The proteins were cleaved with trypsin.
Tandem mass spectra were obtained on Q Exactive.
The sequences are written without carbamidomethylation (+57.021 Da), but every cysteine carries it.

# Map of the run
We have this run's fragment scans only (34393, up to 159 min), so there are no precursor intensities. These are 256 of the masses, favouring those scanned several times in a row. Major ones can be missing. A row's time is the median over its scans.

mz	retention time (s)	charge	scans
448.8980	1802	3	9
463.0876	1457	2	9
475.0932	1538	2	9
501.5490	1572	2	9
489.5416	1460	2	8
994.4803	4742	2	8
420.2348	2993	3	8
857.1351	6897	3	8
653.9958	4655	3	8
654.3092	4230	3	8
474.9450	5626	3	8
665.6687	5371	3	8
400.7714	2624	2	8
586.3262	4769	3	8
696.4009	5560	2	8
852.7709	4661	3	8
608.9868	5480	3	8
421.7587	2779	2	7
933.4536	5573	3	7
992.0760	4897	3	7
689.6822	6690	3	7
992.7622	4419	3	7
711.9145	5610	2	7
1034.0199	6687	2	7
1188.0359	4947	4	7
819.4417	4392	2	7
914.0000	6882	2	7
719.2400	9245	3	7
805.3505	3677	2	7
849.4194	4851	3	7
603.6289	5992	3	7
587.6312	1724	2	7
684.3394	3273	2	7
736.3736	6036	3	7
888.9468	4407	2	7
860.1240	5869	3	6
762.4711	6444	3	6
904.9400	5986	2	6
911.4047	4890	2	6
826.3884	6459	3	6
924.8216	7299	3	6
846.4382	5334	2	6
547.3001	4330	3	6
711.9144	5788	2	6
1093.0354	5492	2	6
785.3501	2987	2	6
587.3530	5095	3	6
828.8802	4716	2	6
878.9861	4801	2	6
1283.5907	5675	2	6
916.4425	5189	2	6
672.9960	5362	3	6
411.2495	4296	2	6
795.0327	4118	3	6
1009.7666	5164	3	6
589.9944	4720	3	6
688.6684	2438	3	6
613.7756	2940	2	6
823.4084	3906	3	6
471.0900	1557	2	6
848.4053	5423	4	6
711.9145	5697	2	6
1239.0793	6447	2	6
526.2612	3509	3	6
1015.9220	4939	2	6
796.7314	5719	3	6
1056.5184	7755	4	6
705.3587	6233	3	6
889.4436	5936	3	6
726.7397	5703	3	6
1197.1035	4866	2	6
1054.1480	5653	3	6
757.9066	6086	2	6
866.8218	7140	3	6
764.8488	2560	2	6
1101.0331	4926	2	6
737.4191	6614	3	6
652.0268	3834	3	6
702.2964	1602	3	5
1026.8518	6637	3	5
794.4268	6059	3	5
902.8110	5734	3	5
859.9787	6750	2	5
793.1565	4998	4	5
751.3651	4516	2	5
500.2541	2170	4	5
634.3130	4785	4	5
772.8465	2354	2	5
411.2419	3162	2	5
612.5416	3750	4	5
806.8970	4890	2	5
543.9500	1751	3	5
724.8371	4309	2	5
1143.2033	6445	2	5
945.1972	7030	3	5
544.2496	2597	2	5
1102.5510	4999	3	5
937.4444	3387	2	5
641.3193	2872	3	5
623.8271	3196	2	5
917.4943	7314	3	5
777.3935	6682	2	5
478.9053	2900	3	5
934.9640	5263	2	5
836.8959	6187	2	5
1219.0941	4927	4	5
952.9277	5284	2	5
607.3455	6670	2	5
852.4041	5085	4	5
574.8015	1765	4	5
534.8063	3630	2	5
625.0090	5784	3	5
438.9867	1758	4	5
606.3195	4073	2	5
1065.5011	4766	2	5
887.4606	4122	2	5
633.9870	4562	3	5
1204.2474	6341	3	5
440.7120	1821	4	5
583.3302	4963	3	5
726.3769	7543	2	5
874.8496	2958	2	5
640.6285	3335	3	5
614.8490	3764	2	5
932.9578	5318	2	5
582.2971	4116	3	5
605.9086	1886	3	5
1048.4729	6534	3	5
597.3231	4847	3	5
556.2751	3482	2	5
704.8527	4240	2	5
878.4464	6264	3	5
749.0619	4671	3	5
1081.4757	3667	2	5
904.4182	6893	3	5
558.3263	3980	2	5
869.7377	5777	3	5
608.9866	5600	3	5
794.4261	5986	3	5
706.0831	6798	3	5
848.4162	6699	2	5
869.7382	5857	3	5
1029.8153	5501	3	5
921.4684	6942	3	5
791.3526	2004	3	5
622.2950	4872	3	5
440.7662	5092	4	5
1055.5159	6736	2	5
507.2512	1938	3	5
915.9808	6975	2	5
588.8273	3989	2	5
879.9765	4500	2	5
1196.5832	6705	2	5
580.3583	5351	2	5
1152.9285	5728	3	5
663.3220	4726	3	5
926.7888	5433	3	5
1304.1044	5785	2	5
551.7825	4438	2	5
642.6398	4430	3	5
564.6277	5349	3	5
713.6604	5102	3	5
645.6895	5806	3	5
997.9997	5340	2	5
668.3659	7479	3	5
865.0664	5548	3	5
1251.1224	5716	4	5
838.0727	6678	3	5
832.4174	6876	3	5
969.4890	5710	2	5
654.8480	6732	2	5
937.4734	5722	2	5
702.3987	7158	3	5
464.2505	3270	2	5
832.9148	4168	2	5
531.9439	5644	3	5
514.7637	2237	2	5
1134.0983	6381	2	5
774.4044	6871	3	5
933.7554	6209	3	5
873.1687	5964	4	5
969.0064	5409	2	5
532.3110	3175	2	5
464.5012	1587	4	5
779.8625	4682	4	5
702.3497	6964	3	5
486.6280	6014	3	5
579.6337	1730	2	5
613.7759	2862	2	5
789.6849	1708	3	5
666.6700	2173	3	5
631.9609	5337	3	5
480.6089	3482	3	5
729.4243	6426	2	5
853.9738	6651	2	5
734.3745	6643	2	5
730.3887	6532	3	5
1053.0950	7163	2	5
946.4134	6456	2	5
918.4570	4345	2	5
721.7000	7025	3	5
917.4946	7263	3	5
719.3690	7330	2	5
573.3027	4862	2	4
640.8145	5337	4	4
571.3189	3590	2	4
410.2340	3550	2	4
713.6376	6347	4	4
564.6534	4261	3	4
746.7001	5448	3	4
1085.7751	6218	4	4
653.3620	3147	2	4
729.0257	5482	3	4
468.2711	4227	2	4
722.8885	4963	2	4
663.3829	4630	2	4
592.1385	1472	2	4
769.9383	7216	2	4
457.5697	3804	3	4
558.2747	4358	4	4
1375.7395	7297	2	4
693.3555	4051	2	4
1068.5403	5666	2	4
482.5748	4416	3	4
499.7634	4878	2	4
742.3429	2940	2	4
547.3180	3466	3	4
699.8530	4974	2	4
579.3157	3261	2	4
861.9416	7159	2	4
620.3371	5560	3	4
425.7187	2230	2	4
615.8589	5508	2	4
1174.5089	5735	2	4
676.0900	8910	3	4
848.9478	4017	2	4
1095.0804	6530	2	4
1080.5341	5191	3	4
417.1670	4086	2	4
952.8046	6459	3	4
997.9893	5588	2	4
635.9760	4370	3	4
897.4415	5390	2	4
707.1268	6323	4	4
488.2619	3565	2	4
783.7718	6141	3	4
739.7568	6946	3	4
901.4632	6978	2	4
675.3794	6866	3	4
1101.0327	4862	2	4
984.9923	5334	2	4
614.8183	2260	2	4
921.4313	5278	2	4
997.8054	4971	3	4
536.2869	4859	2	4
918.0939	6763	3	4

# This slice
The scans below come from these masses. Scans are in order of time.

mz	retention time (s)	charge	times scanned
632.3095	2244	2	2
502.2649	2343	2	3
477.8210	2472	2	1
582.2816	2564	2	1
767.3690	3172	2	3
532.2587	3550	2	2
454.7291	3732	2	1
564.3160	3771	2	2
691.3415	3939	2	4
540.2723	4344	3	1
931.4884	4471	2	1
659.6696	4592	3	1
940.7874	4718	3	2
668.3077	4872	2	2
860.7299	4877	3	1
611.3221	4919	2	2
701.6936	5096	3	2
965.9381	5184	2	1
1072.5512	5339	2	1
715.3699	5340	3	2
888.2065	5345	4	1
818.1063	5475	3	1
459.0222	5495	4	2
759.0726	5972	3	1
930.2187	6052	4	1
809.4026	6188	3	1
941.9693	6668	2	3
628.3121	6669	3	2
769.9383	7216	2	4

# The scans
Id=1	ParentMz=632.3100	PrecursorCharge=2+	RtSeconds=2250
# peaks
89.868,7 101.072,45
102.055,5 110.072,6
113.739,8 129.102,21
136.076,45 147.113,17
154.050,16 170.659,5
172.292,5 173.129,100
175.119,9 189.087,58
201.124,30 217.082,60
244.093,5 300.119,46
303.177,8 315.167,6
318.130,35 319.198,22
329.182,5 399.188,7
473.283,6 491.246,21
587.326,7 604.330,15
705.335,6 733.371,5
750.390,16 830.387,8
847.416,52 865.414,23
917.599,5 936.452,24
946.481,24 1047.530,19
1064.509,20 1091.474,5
Top hit: SETVNELGDTAK
Reliability: firm, 99%
Annotated peaks: 147.113: y1 | 319.198: y3 | 491.246: y5 | 604.330: y6 | 733.371: y7 | 847.416: y8 | 946.481: y9 | 1047.530: y10 | 217.082: b2 | 318.130: b3 | 830.387: b8 | 129.102: y1-H2O | 201.124: y2-NH3 | 300.119: b3-H2O | 399.188: b4-H2O | 189.087: a2 | 244.093: internal NE | 315.167: internal TVN | 102.055: Imm-E

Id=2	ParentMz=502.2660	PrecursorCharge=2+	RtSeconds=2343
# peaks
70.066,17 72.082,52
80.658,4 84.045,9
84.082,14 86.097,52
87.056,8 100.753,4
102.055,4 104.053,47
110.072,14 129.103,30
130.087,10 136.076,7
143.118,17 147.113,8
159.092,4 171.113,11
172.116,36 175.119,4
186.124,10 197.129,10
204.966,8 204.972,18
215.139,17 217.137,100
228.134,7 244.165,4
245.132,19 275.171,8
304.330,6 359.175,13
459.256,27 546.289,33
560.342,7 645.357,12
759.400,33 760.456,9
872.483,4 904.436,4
Top hit: MLNVSPSGAK
Reliability: firm, 99%
Annotated peaks: 147.113: y1 | 275.171: y3 | 459.256: y5 | 546.289: y6 | 645.357: y7 | 759.400: y8 | 872.483: y9 | 245.132: b2 | 359.175: b3 | 129.103: y1-H2O | 130.087: y1-NH3 | 217.137: a2 | 228.134: internal LN | 70.066: Imm-P | 72.082: Imm-V | 84.082: Imm-K-NH3 | 86.097: Imm-L/I | 87.056: Imm-N | 104.053: Imm-M

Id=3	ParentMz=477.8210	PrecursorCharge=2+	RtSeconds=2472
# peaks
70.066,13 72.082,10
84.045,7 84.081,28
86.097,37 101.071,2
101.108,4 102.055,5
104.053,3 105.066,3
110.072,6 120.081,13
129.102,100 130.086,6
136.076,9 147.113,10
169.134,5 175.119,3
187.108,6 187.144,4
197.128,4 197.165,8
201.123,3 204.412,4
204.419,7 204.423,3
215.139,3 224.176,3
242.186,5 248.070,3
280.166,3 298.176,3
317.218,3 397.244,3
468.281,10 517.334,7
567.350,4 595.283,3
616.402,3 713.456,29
Top hit: KIPVTVAVK
Reliability: firm, 99%
Annotated peaks: 147.113: y1 | 317.218: y3 | 517.334: y5 | 616.402: y6 | 713.456: y7 | 242.186: b2 | 129.102: y1-H2O | 130.086: y1-NH3 | 224.176: b2-H2O | 101.108: a1 | 280.166: internal PVT-H2O | 298.176: internal PVT | 397.244: internal PVTV | 468.281: internal PVTVA | 567.350: internal PVTVAV | 70.066: Imm-P | 72.082: Imm-V | 84.081: Imm-K-NH3 | 86.097: Imm-L/I

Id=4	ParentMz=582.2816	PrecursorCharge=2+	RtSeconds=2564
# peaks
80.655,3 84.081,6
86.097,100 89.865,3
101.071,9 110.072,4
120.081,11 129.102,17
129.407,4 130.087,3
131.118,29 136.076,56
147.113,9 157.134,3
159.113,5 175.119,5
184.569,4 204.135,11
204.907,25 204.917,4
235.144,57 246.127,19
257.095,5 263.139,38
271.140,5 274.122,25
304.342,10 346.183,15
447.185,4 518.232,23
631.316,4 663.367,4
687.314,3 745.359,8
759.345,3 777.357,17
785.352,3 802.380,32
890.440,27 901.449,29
Top hit: ICIEQCGVGK
Reliability: good, 90%
Annotated peaks: 147.113: y1 | 204.135: y2 | 777.357: y7 | 890.440: y8 | 274.122: b2 | 129.102: y1-H2O | 130.087: y1-NH3 | 759.345: y7-H2O | 246.127: a2 | 84.081: Imm-K-NH3 | 86.097: Imm-L/I | 101.071: Imm-Q
Another precursor seems to contribute: VYVGNLGDNGR, charge 2, m/z 582.29; its peaks: 175.119: y1 | 263.139: b2 | 346.183: y3 | 518.232: y5 | 631.316: y6 | 745.359: y7 | 802.380: y8 | 901.449: y9

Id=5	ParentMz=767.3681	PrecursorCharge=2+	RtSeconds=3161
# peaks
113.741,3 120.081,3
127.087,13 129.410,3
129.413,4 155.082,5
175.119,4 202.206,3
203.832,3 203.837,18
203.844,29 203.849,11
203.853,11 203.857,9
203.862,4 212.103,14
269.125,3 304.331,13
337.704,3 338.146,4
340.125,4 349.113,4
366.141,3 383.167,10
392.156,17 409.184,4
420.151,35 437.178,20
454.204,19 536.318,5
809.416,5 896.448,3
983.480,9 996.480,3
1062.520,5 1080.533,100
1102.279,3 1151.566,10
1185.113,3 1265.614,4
Top hit: GPNNAPSSSADTFLR
Reliability: firm, 99%
Annotated peaks: 175.119: y1 | 536.318: y4 | 809.416: y7 | 896.448: y8 | 983.480: y9 | 1080.533: y10 | 1151.566: y11 | 1265.614: y12 | 155.082: b2 | 269.125: b3 | 383.167: b4 | 454.204: b5 | 1062.520: y10-H2O | 366.141: b4-NH3 | 437.178: b5-NH3 | 127.087: a2 | 212.103: internal PN | 120.081: Imm-F

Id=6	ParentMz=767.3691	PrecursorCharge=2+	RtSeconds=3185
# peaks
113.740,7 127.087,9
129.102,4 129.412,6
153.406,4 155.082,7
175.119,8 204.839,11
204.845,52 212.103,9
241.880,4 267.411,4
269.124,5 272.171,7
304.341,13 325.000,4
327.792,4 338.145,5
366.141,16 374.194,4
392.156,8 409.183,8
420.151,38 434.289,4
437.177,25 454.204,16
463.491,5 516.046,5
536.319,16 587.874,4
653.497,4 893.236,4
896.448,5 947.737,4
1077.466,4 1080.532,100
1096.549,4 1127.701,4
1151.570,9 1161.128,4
Same precursor as scan 5 and at about the same time. The peaks in common include scan 5's b2, b3, b5, y1, y4, y8, y10 and y11.
Top hit: GPNNAPSSSADTFLR
Reliability: firm, 99%
Annotated peaks: 175.119: y1 | 536.319: y4 | 896.448: y8 | 1080.532: y10 | 1151.570: y11 | 155.082: b2 | 269.124: b3 | 454.204: b5 | 366.141: b4-NH3 | 437.177: b5-NH3 | 127.087: a2 | 212.103: internal PN

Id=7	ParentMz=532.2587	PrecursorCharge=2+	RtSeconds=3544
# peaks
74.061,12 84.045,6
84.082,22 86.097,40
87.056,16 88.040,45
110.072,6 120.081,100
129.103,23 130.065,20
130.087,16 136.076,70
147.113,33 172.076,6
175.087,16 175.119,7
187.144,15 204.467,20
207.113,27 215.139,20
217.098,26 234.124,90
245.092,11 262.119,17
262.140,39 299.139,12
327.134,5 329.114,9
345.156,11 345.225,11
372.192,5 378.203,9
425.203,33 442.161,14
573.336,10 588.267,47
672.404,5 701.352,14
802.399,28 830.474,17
Top hit: NFTIYYDK
Reliability: firm, 99%
Annotated peaks: 147.113: y1 | 262.140: y2 | 425.203: y3 | 588.267: y4 | 701.352: y5 | 802.399: y6 | 262.119: b2 | 129.103: y1-H2O | 130.087: y1-NH3 | 245.092: b2-NH3 | 345.156: b3-H2O | 87.056: a1 | 234.124: a2 | 187.144: internal TI-CO | 215.139: internal TI | 299.139: internal YY-CO | 327.134: internal YY | 378.203: internal TIY | 442.161: internal YYD | 74.061: Imm-T | 84.082: Imm-K-NH3 | 86.097: Imm-L/I | 88.040: Imm-D | 120.081: Imm-F | 136.076: Imm-Y
Another precursor seems to contribute: AYGTVIDGLR, charge 2, m/z 532.79; its peaks: 175.119: y1 | 345.225: y3 | 573.336: y5 | 672.404: y6 | 830.474: y8

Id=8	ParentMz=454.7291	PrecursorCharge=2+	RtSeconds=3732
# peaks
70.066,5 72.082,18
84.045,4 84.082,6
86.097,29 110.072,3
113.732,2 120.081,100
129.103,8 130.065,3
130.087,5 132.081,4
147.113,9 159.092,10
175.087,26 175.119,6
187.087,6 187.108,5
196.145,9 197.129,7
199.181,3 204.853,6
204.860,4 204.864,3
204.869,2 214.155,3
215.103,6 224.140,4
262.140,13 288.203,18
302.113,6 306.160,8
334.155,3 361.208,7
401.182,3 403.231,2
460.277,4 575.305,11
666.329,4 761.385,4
Top hit: FWDVVDK
Reliability: firm, 99%
Annotated peaks: 147.113: y1 | 262.140: y2 | 361.208: y3 | 460.277: y4 | 575.305: y5 | 761.385: y6 | 334.155: b2 | 129.103: y1-H2O | 130.087: y1-NH3 | 306.160: a2 | 187.108: internal DV-CO | 215.103: internal DV | 302.113: internal WD | 401.182: internal WDV | 72.082: Imm-V | 84.082: Imm-K-NH3 | 120.081: Imm-F | 159.092: Imm-W

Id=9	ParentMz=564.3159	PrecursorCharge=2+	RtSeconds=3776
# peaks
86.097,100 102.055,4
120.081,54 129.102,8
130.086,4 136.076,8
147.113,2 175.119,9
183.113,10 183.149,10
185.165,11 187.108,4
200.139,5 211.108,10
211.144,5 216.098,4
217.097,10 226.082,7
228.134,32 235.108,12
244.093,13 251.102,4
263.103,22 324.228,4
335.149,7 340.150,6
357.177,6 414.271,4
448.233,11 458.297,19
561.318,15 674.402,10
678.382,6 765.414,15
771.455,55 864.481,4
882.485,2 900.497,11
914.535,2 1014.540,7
Top hit: INEPILLCR
Reliability: firm, 99%
Annotated peaks: 175.119: y1 | 335.149: y2 | 448.233: y3 | 561.318: y4 | 674.402: y5 | 771.455: y6 | 900.497: y7 | 1014.540: y8 | 228.134: b2 | 357.177: b3 | 882.485: y7-H2O | 211.108: b2-NH3 | 340.150: b3-NH3 | 200.139: a2 | 183.149: internal PI-CO | 211.144: internal PI | 216.098: internal NE-CO | 226.082: internal NE-H2O | 244.093: internal NE | 324.228: internal PIL | 86.097: Imm-L/I | 102.055: Imm-E
Another precursor seems to contribute: FDVSGYPTLK, charge 2, m/z 563.79; its peaks: 147.113: y1 | 263.103: b2 | 458.297: y4 | 678.382: y6 | 765.414: y7 | 864.481: y8

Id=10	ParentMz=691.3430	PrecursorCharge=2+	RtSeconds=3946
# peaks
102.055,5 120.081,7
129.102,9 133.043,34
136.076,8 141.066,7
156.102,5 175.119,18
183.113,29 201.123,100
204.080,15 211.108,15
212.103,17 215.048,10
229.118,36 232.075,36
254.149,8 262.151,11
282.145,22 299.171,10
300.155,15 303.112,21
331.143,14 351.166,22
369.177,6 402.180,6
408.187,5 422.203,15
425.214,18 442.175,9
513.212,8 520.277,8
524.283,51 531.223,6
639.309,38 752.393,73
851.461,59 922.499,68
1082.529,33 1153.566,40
Top hit: EVACAVLDVYSR
Reliability: firm, 99%
Annotated peaks: 175.119: y1 | 262.151: y2 | 425.214: y3 | 524.283: y4 | 639.309: y5 | 752.393: y6 | 851.461: y7 | 922.499: y8 | 1082.529: y9 | 1153.566: y10 | 229.118: b2 | 300.155: b3 | 531.223: b5 | 408.187: y3-NH3 | 211.108: b2-H2O | 282.145: b3-H2O | 442.175: b4-H2O | 513.212: b5-H2O | 102.055: a1 | 201.123: a2 | 204.080: internal AC-CO | 232.075: internal AC | 303.112: internal ACA | 331.143: internal VAC | 402.180: internal VACA | 133.043: Imm-C(cam) | 136.076: Imm-Y

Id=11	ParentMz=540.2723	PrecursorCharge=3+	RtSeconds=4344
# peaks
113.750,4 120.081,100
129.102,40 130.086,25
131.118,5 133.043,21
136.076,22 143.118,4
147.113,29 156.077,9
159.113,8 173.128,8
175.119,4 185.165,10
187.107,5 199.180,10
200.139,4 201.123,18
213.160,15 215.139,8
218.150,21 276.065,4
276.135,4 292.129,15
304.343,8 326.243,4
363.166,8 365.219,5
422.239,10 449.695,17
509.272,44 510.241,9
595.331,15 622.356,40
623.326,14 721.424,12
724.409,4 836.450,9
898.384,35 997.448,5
Top hit: HRESLCDVISGFAK
Reliability: firm, 99%
Annotated peaks: 147.113: y1 | 218.150: y2 | 365.219: y3 | 422.239: y4 | 509.272: y5 | 622.356: y6 | 721.424: y7 | 836.450: y8 | 510.241: b4 | 623.326: b5 | 898.384: b7 | 449.695: b7++ | 997.448: b8 | 129.102: y1-H2O | 130.086: y1-NH3 | 200.139: y2-H2O | 201.123: y2-NH3 | 595.331: a5 | 185.165: internal VI-CO | 213.160: internal VI | 276.065: internal CD | 276.135: internal GFA | 292.129: internal SGF | 363.166: internal SGFA | 120.081: Imm-F | 133.043: Imm-C(cam)

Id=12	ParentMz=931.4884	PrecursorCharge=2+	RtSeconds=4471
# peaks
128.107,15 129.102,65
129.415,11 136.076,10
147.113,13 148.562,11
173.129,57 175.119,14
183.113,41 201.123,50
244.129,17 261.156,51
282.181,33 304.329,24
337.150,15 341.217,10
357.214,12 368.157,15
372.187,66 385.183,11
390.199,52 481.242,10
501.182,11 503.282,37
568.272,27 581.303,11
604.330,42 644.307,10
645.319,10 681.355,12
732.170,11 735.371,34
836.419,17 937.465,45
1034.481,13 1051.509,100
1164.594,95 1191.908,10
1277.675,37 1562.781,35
Top hit: VTVGNNLLNTTMTIENK
Reliability: firm, 99%
Annotated peaks: 147.113: y1 | 261.156: y2 | 390.199: y3 | 503.282: y4 | 604.330: y5 | 735.371: y6 | 836.419: y7 | 937.465: y8 | 1051.509: y9 | 1164.594: y10 | 1277.675: y11 | 1562.781: y14 | 201.123: b2 | 357.214: b4 | 129.102: y1-H2O | 244.129: y2-NH3 | 372.187: y3-H2O | 1034.481: y9-NH3 | 183.113: b2-H2O | 282.181: b3-H2O | 568.272: b6-NH3 | 681.355: b7-NH3 | 173.129: a2 | 341.217: internal NLL | 385.183: internal VGNN

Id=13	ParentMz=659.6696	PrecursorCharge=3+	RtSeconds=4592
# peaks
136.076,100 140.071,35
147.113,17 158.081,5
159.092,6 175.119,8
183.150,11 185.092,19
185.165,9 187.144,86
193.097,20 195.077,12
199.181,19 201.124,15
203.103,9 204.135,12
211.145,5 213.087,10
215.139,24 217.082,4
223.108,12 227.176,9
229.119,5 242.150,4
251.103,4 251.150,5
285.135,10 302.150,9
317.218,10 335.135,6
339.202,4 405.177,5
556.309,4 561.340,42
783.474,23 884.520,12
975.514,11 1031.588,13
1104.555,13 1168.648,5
Top hit: ETGYNMIHFTPIQQLGK
Reliability: good, 90%
Annotated peaks: 147.113: y1 | 204.135: y2 | 317.218: y3 | 783.474: y7 | 884.520: y8 | 1031.588: y9 | 1168.648: y10 | 556.309: y5-NH3 | 213.087: b2-H2O | 203.103: a2 | 335.135: internal GYN | 339.202: internal PIQ | 136.076: Imm-Y

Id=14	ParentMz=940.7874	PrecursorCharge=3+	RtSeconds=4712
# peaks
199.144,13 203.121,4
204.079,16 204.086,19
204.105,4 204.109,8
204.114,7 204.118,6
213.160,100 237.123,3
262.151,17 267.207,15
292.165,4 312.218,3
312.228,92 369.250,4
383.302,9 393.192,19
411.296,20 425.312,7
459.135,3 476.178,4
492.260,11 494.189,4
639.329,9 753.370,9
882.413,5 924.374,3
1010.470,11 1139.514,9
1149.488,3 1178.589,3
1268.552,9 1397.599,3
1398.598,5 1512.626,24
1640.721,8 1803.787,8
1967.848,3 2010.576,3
Top hit: VLVVIGGDTYYKDEEEQENFVMSR
Reliability: firm, 99%
Annotated peaks: 262.151: y2 | 393.192: y3 | 492.260: y4 | 639.329: y5 | 753.370: y6 | 882.413: y7 | 1010.470: y8 | 1139.514: y9 | 1268.552: y10 | 1397.599: y11 | 1512.626: y12 | 1640.721: y13 | 1803.787: y14 | 213.160: b2 | 312.228: b3 | 411.296: b4 | 383.302: a4 | 199.144: internal VV | 292.165: internal YK | 369.250: internal VVIG | 425.312: internal LVVI | 1398.598: y11 M+1

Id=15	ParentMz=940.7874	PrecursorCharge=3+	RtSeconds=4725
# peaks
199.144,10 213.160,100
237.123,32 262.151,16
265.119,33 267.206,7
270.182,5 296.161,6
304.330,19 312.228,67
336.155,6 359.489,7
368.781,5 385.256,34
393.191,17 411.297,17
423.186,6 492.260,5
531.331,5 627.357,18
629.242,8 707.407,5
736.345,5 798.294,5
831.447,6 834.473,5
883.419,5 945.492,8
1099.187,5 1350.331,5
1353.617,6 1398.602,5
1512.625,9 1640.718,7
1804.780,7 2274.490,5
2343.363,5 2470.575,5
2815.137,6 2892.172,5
Same precursor as scan 14 and at about the same time. Shared peaks include scan 14's b2, b3, b4, y2, y3, y4, y12 and y13.
Top hit: VLVVIGGDTYYKDEEEQENFVMSR
Reliability: good, 90%
Annotated peaks: 262.151: y2 | 393.191: y3 | 492.260: y4 | 1512.625: y12 | 1640.718: y13 | 213.160: b2 | 312.228: b3 | 411.297: b4 | 736.345: y6-NH3 | 199.144: internal VV | 237.123: internal TY-CO | 265.119: internal TY | 270.182: internal VIG

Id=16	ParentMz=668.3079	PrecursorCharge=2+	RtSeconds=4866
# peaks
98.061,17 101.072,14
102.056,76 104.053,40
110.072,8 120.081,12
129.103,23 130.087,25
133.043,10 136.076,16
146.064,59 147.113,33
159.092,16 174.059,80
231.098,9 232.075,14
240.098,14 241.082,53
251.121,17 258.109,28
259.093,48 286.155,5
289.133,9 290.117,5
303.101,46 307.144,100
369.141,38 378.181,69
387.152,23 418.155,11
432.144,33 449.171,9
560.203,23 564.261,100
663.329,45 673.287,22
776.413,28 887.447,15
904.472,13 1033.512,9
Top hit: [+42.0106]-MEEQLVWACK
Reliability: firm, 99%
Annotated peaks: 147.113: y1 | 307.144: y2 | 378.181: y3 | 564.261: y4 | 663.329: y5 | 776.413: y6 | 904.472: y7 | 1033.512: y8 | 174.059: b1 | 303.101: b2 | 432.144: b3 | 560.203: b4 | 673.287: b5 | 129.103: y1-H2O | 130.087: y1-NH3 | 289.133: y2-H2O | 290.117: y2-NH3 | 887.447: y7-NH3 | 146.064: a1 | 231.098: internal EE-CO | 232.075: internal AC | 240.098: internal EQ-H2O | 241.082: internal EE-H2O | 258.109: internal EQ | 259.093: internal EE | 286.155: internal VW | 369.141: internal EEQ-H2O | 387.152: internal EEQ | 418.155: internal WAC | 101.072: Imm-Q | 102.056: Imm-E | 104.053: Imm-M | 133.043: Imm-C(cam) | 159.092: Imm-W

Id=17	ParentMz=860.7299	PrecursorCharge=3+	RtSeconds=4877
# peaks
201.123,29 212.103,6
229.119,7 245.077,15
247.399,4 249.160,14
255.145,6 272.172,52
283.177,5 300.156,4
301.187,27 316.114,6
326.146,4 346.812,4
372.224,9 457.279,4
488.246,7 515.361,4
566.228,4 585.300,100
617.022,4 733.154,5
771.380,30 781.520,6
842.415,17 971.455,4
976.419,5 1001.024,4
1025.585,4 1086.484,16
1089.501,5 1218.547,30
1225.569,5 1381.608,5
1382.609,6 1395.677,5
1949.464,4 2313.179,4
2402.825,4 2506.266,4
Top hit: SIYESHVCIEYIDEAWPSEPR
Reliability: firm, 99%
Annotated peaks: 272.172: y2 | 488.246: y4 | 585.300: y5 | 771.380: y6 | 842.415: y7 | 971.455: y8 | 1086.484: y9 | 201.123: b2 | 976.419: b8 | 1089.501: b9 | 1218.547: b10 | 1381.608: b11 | 255.145: y2-NH3 | 229.119: internal ID | 245.077: internal DE | 316.114: internal DEA | 566.228: internal CIEY | 1382.609: b11 M+1

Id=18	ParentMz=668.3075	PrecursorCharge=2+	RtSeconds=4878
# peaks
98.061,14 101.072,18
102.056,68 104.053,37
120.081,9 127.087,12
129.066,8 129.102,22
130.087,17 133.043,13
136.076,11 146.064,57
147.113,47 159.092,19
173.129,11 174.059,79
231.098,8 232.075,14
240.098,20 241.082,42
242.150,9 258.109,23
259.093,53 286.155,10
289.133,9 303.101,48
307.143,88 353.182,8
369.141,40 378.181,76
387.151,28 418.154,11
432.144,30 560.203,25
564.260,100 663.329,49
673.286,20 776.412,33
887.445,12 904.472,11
The same precursor as scan 16 and at about the same time. Shared peaks include that scan's b5, y1, y2, y3, y4, y5, y6 and y7.
Top hit: [+42.0106]-MEEQLVWACK
Reliability: firm, 99%
Annotated peaks: 147.113: y1 | 307.143: y2 | 378.181: y3 | 564.260: y4 | 663.329: y5 | 776.412: y6 | 904.472: y7 | 174.059: b1 | 303.101: b2 | 432.144: b3 | 560.203: b4 | 673.286: b5 | 129.102: y1-H2O | 130.087: y1-NH3 | 289.133: y2-H2O | 887.445: y7-NH3 | 146.064: a1 | 231.098: internal EE-CO | 232.075: internal AC | 240.098: internal EQ-H2O | 241.082: internal EE-H2O | 242.150: internal QL | 258.109: internal EQ | 259.093: internal EE | 286.155: internal VW | 369.141: internal EEQ-H2O | 387.151: internal EEQ | 418.154: internal WAC | 101.072: Imm-Q | 102.056: Imm-E | 104.053: Imm-M | 133.043: Imm-C(cam) | 159.092: Imm-W

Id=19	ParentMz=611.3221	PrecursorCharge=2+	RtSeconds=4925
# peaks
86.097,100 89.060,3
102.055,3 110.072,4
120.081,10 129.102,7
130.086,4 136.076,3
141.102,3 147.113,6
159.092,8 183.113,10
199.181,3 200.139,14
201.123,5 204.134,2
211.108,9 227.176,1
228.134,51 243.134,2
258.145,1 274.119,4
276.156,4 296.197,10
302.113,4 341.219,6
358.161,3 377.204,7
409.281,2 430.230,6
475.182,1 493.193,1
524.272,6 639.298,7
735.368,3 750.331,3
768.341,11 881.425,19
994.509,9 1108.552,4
Top hit: INILEDFTEK
Reliability: firm, 99%
Annotated peaks: 147.113: y1 | 276.156: y2 | 377.204: y3 | 524.272: y4 | 639.298: y5 | 768.341: y6 | 881.425: y7 | 994.509: y8 | 1108.552: y9 | 228.134: b2 | 341.219: b3 | 129.102: y1-H2O | 130.086: y1-NH3 | 258.145: y2-H2O | 750.331: y6-H2O | 211.108: b2-NH3 | 200.139: a2 | 199.181: internal IL-CO | 227.176: internal IL | 243.134: internal LE | 358.161: internal LED | 493.193: internal EDFT | 86.097: Imm-L/I | 102.055: Imm-E | 120.081: Imm-F

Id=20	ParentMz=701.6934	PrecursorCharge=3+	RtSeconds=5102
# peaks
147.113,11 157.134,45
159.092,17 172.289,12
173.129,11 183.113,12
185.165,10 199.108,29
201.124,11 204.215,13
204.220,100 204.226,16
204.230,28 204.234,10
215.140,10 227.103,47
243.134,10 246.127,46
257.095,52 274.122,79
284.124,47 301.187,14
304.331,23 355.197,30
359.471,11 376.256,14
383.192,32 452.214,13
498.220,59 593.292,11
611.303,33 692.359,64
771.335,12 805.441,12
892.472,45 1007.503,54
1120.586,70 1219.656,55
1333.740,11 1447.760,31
Top hit: ICPEGVDIVLDSLGGSDTKK
Reliability: firm, 99%
Annotated peaks: 147.113: y1 | 376.256: y3 | 692.359: y7 | 805.441: y8 | 892.472: y9 | 1007.503: y10 | 1120.586: y11 | 1219.656: y12 | 1447.760: y14 | 274.122: b2 | 771.335: b7 | 246.127: a2 | 173.129: internal SL-CO | 183.113: internal SL-H2O | 199.108: internal PE-CO | 201.124: internal SL | 227.103: internal PE | 284.124: internal PEG | 383.192: internal PEGV | 498.220: internal PEGVD | 611.303: internal PEGVDI

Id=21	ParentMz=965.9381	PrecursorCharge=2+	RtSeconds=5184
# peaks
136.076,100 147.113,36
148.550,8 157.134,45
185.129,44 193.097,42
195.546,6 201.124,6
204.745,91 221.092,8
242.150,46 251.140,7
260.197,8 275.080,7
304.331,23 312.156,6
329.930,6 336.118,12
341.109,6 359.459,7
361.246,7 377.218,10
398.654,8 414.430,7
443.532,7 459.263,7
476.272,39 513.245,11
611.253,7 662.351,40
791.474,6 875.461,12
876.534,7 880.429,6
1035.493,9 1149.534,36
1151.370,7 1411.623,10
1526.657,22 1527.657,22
Top hit: LAGYDDFNCNVWDTLK
Reliability: firm, 99%
Annotated peaks: 147.113: y1 | 260.197: y2 | 361.246: y3 | 476.272: y4 | 662.351: y5 | 875.461: y7 | 1035.493: y8 | 1149.534: y9 | 1411.623: y11 | 1526.657: y12 | 185.129: b2 | 242.150: b3 | 157.134: a2 | 193.097: internal GY-CO | 221.092: internal GY | 275.080: internal NC | 336.118: internal GYD | 136.076: Imm-Y | 1527.657: y12 M+1

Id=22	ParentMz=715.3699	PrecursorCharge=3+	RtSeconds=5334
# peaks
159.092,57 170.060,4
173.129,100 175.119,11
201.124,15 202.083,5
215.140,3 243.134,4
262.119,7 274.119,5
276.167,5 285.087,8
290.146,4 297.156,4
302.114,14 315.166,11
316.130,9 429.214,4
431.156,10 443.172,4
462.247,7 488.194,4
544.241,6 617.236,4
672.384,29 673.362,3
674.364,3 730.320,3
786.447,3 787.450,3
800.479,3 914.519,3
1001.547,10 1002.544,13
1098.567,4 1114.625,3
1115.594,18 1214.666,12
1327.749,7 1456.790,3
Top hit: TVWDWELVNSNKPIWTR
Reliability: firm, 99%
Annotated peaks: 175.119: y1 | 276.167: y2 | 462.247: y3 | 672.384: y5 | 800.479: y6 | 914.519: y7 | 1001.547: y8 | 1115.594: y9 | 1214.666: y10 | 1327.749: y11 | 1456.790: y12 | 201.124: b2 | 1098.567: y9-NH3 | 173.129: a2 | 202.083: internal NS | 215.140: internal EL-CO | 243.134: internal EL | 274.119: internal WD-CO | 302.114: internal WD | 316.130: internal WE | 429.214: internal WEL | 431.156: internal DWE | 488.194: internal WDW | 544.241: internal DWEL | 617.236: internal WDWE | 159.092: Imm-W

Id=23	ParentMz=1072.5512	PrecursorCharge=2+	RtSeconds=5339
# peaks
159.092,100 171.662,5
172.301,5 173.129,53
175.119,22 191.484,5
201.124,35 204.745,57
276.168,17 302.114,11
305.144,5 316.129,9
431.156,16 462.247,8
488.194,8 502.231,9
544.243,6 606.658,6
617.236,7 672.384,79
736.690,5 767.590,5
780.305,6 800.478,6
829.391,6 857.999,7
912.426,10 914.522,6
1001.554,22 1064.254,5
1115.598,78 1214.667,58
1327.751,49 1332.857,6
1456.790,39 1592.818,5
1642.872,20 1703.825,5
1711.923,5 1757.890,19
Same neutral mass as scan 22, in a different charge state and at about the same time. Shared peaks include scan 22's y5, y6, y7, y8, y9, y10, y11 and y12.
Top hit: TVWDWELVNSNKPIWTR
Reliability: firm, 99%
Annotated peaks: 175.119: y1 | 276.168: y2 | 462.247: y3 | 672.384: y5 | 800.478: y6 | 914.522: y7 | 1001.554: y8 | 1115.598: y9 | 1214.667: y10 | 1327.751: y11 | 1456.790: y12 | 1642.872: y13 | 1757.890: y14 | 201.124: b2 | 502.231: b4 | 912.426: b7-H2O | 173.129: a2 | 302.114: internal WD | 316.129: internal WE | 431.156: internal DWE | 488.194: internal WDW | 544.243: internal DWEL | 617.236: internal WDWE | 159.092: Imm-W

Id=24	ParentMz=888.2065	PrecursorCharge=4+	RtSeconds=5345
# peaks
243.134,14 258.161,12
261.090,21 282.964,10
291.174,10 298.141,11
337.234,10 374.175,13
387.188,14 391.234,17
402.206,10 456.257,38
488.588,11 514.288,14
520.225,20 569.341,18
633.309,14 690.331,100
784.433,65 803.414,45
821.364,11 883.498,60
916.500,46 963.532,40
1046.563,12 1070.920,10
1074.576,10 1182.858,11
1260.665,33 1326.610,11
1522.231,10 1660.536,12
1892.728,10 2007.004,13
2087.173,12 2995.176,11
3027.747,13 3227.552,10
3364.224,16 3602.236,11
Top hit: RIADISQVYTQNAQMRPLGCSMILIGIDEEK
Reliability: good, 90%
Annotated peaks: 520.225: y4 | 633.309: y5 | 690.331: y6 | 803.414: y7 | 916.500: y8 | 456.257: b4 | 569.341: b5 | 784.433: b7 | 883.498: b8 | 1046.563: b9 | 387.188: y3-H2O

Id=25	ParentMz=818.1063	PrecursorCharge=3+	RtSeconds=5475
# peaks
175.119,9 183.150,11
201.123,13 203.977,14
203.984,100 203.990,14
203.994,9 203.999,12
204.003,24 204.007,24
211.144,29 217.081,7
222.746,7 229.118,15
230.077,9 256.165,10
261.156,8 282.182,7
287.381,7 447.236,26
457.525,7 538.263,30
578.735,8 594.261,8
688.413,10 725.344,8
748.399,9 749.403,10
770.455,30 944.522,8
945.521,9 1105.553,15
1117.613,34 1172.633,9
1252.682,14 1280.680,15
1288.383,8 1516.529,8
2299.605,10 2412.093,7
Top hit: AALYLRPAGFGYVESSPLLWNK
Reliability: good, 90%
Annotated peaks: 261.156: y2 | 447.236: y3 | 770.455: y6 | 944.522: y8 | 1172.633: y10 | 256.165: b3 | 688.413: b6 | 1117.613: b11 | 1280.680: b12 | 1252.682: a12 | 945.521: y8 M+1

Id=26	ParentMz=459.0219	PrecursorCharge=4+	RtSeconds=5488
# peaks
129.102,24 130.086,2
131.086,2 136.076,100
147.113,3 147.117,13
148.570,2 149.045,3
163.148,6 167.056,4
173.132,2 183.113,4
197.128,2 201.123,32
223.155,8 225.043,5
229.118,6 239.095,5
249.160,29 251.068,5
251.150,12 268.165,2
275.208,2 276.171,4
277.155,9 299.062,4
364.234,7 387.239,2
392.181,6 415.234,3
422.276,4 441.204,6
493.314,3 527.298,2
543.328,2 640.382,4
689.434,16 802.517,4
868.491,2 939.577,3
Top hit: YLDLYLIHIPVAFKK
Reliability: firm, 99%
Annotated peaks: 147.113: y1 | 275.208: y2 | 422.276: y3 | 493.314: y4 | 689.434: y6 | 802.517: y7 | 939.577: y8 | 277.155: b2 | 392.181: b3 | 129.102: y1-H2O | 130.086: y1-NH3 | 249.160: a2 | 197.128: internal PV | 201.123: internal LD-CO | 223.155: internal IH-CO | 229.118: internal LD | 251.150: internal IH | 268.165: internal PVA | 276.171: internal FK | 364.234: internal LIH | 415.234: internal PVAF | 527.298: internal YLIH | 543.328: internal PVAFK | 136.076: Imm-Y

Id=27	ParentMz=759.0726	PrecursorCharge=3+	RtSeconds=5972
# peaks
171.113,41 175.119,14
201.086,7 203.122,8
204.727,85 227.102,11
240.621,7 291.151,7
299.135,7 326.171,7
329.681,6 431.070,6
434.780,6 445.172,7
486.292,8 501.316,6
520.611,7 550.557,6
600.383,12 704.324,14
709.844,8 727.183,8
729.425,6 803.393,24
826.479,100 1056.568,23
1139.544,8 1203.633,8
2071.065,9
Top hit: GIVPSNYLEVFTEPEVQVVR
Reliability: good, 90%
Annotated peaks: 175.119: y1 | 501.316: y4 | 600.383: y5 | 729.425: y6 | 826.479: y7 | 1056.568: y9 | 1203.633: y10 | 171.113: b2 | 227.102: internal EP | 299.135: internal PSN | 326.171: internal PEV | 704.324: internal PSNYLE

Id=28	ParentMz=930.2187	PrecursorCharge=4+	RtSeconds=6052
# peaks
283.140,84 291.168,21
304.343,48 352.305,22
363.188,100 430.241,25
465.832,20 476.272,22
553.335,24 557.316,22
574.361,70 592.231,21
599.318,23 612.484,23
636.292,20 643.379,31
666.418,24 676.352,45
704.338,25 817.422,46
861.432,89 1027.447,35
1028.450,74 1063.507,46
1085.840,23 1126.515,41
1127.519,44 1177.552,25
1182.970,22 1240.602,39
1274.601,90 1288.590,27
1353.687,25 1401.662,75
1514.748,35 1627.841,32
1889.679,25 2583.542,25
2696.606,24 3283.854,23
Top hit: MLNEDELRDATLLIFANKQDLPNAMNAAEITDK
Reliability: good, 90%
Annotated peaks: 363.188: y3 | 476.272: y4 | 676.352: y6 | 861.432: y8 | 1063.507: y10 | 1177.552: y11 | 1274.601: y12 | 1288.590: b11 | 1401.662: b12 | 1514.748: b13 | 1627.841: b14 | 283.140: internal PNA

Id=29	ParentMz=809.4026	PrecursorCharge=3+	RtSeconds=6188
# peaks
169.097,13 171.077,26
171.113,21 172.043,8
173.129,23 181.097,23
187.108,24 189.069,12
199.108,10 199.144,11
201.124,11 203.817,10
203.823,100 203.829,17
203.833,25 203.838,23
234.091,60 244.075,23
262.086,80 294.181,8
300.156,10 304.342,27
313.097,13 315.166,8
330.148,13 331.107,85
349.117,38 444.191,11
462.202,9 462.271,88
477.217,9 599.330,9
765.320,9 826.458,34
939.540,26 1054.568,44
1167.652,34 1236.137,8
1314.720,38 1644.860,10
Top hit: CTSLYGTPTMFIDILNHPAFK
Reliability: firm, 99%
Annotated peaks: 294.181: y2 | 462.271: y4 | 599.330: y5 | 826.458: y7 | 939.540: y8 | 1054.568: y9 | 1167.652: y10 | 1314.720: y11 | 262.086: b2 | 349.117: b3 | 462.202: b4 | 244.075: b2-H2O | 331.107: b3-H2O | 444.191: b4-H2O | 765.320: b7-H2O | 234.091: a2 | 169.097: internal PA | 171.113: internal TP-CO | 173.129: internal SL-CO | 181.097: internal TP-H2O | 199.108: internal TP | 201.124: internal SL | 300.156: internal TPT | 330.148: internal PTM | 477.217: internal PTMF

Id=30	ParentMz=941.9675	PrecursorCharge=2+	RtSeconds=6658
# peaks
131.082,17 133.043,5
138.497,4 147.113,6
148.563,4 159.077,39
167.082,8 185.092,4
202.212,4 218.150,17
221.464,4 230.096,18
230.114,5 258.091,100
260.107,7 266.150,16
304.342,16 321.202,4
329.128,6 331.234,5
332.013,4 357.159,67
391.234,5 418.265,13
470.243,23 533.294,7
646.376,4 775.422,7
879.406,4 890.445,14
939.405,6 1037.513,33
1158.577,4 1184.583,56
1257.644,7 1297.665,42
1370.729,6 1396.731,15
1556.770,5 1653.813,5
Top hit: SAAPCVLFFDELDSIAK
Reliability: firm, 99%
Annotated peaks: 147.113: y1 | 218.150: y2 | 331.234: y3 | 418.265: y4 | 533.294: y5 | 646.376: y6 | 775.422: y7 | 890.445: y8 | 1037.513: y9 | 1184.583: y10 | 1297.665: y11 | 1396.731: y12 | 1556.770: y13 | 1653.813: y14 | 159.077: b2 | 230.114: b3 | 131.082: a2 | 230.096: internal PC-CO | 258.091: internal PC | 260.107: internal CV | 329.128: internal APC | 357.159: internal PCV | 470.243: internal PCVL | 133.043: Imm-C(cam)

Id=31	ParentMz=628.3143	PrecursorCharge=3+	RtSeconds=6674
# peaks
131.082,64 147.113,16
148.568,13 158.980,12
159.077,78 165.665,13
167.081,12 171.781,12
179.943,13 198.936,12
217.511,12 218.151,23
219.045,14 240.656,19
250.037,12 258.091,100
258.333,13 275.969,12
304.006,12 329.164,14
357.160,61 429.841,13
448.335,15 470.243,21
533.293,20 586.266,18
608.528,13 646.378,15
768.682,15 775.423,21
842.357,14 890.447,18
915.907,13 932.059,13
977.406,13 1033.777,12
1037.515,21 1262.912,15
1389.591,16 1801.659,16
Same neutral mass as scan 30, at another charge and at about the same time. Shared peaks include scan 30's b2, y1, y2, y5, y6, y7, y8 and y9.
Top hit: SAAPCVLFFDELDSIAK
Reliability: firm, 99%
Annotated peaks: 147.113: y1 | 218.151: y2 | 533.293: y5 | 646.378: y6 | 775.423: y7 | 890.447: y8 | 1037.515: y9 | 159.077: b2 | 586.266: b6 | 131.082: a2 | 357.160: internal PCV | 470.243: internal PCVL

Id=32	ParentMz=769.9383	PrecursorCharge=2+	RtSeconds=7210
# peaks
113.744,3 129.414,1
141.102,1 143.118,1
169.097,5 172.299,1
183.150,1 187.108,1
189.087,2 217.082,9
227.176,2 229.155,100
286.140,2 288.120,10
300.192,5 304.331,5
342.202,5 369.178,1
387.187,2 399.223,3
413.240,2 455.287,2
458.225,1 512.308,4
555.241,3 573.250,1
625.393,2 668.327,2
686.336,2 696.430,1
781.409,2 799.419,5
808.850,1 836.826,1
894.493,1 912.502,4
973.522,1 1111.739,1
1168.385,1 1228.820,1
Top hit: SEAVADLLLLDVAPL
Reliability: firm, 99%
Annotated peaks: 229.155: y2 | 300.192: y3 | 217.082: b2 | 288.120: b3 | 387.187: b4 | 458.225: b5 | 573.250: b6 | 686.336: b7 | 799.419: b8 | 912.502: b9 | 369.178: b4-H2O | 555.241: b6-H2O | 668.327: b7-H2O | 781.409: b8-H2O | 894.493: b9-H2O | 189.087: a2 | 141.102: internal AP-CO | 169.097: internal AP | 227.176: internal LL | 286.140: internal VAD | 342.202: internal DLL | 399.223: internal VADL | 413.240: internal ADLL | 455.287: internal DLLL

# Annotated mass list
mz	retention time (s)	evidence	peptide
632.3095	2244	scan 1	SETVNELGDTAK
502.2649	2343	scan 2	MLNVSPSGAK
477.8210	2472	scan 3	KIPVTVAVK
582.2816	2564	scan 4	ICIEQCGVGK
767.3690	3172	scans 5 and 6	GPNNAPSSSADTFLR
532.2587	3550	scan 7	NFTIYYDK
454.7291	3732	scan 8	FWDVVDK
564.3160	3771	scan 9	INEPILLCR
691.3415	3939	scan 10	EVACAVLDVYSR
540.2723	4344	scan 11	HRESLCDVISGFAK
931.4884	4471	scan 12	VTVGNNLLNTTMTIENK
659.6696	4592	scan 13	ETGYNMIHFTPIQQLGK
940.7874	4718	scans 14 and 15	VLVVIGGDTYYKDEEEQENFVMSR
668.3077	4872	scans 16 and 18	[+42.0106]-MEEQLVWACK
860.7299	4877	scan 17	SIYESHVCIEYIDEAWPSEPR
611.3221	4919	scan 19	INILEDFTEK
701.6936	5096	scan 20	ICPEGVDIVLDSLGGSDTKK
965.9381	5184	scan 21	LAGYDDFNCNVWDTLK
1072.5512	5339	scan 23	TVWDWELVNSNKPIWTR
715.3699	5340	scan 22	TVWDWELVNSNKPIWTR
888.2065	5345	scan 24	RIADISQVYTQNAQMRPLGCSMILIGIDEEK
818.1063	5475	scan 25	AALYLRPAGFGYVESSPLLWNK
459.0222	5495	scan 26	YLDLYLIHIPVAFKK
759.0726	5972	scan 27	GIVPSNYLEVFTEPEVQVVR
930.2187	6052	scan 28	MLNEDELRDATLLIFANKQDLPNAMNAAEITDK
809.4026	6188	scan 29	CTSLYGTPTMFIDILNHPAFK
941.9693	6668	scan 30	SAAPCVLFFDELDSIAK
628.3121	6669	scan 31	SAAPCVLFFDELDSIAK
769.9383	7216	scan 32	SEAVADLLLLDVAPL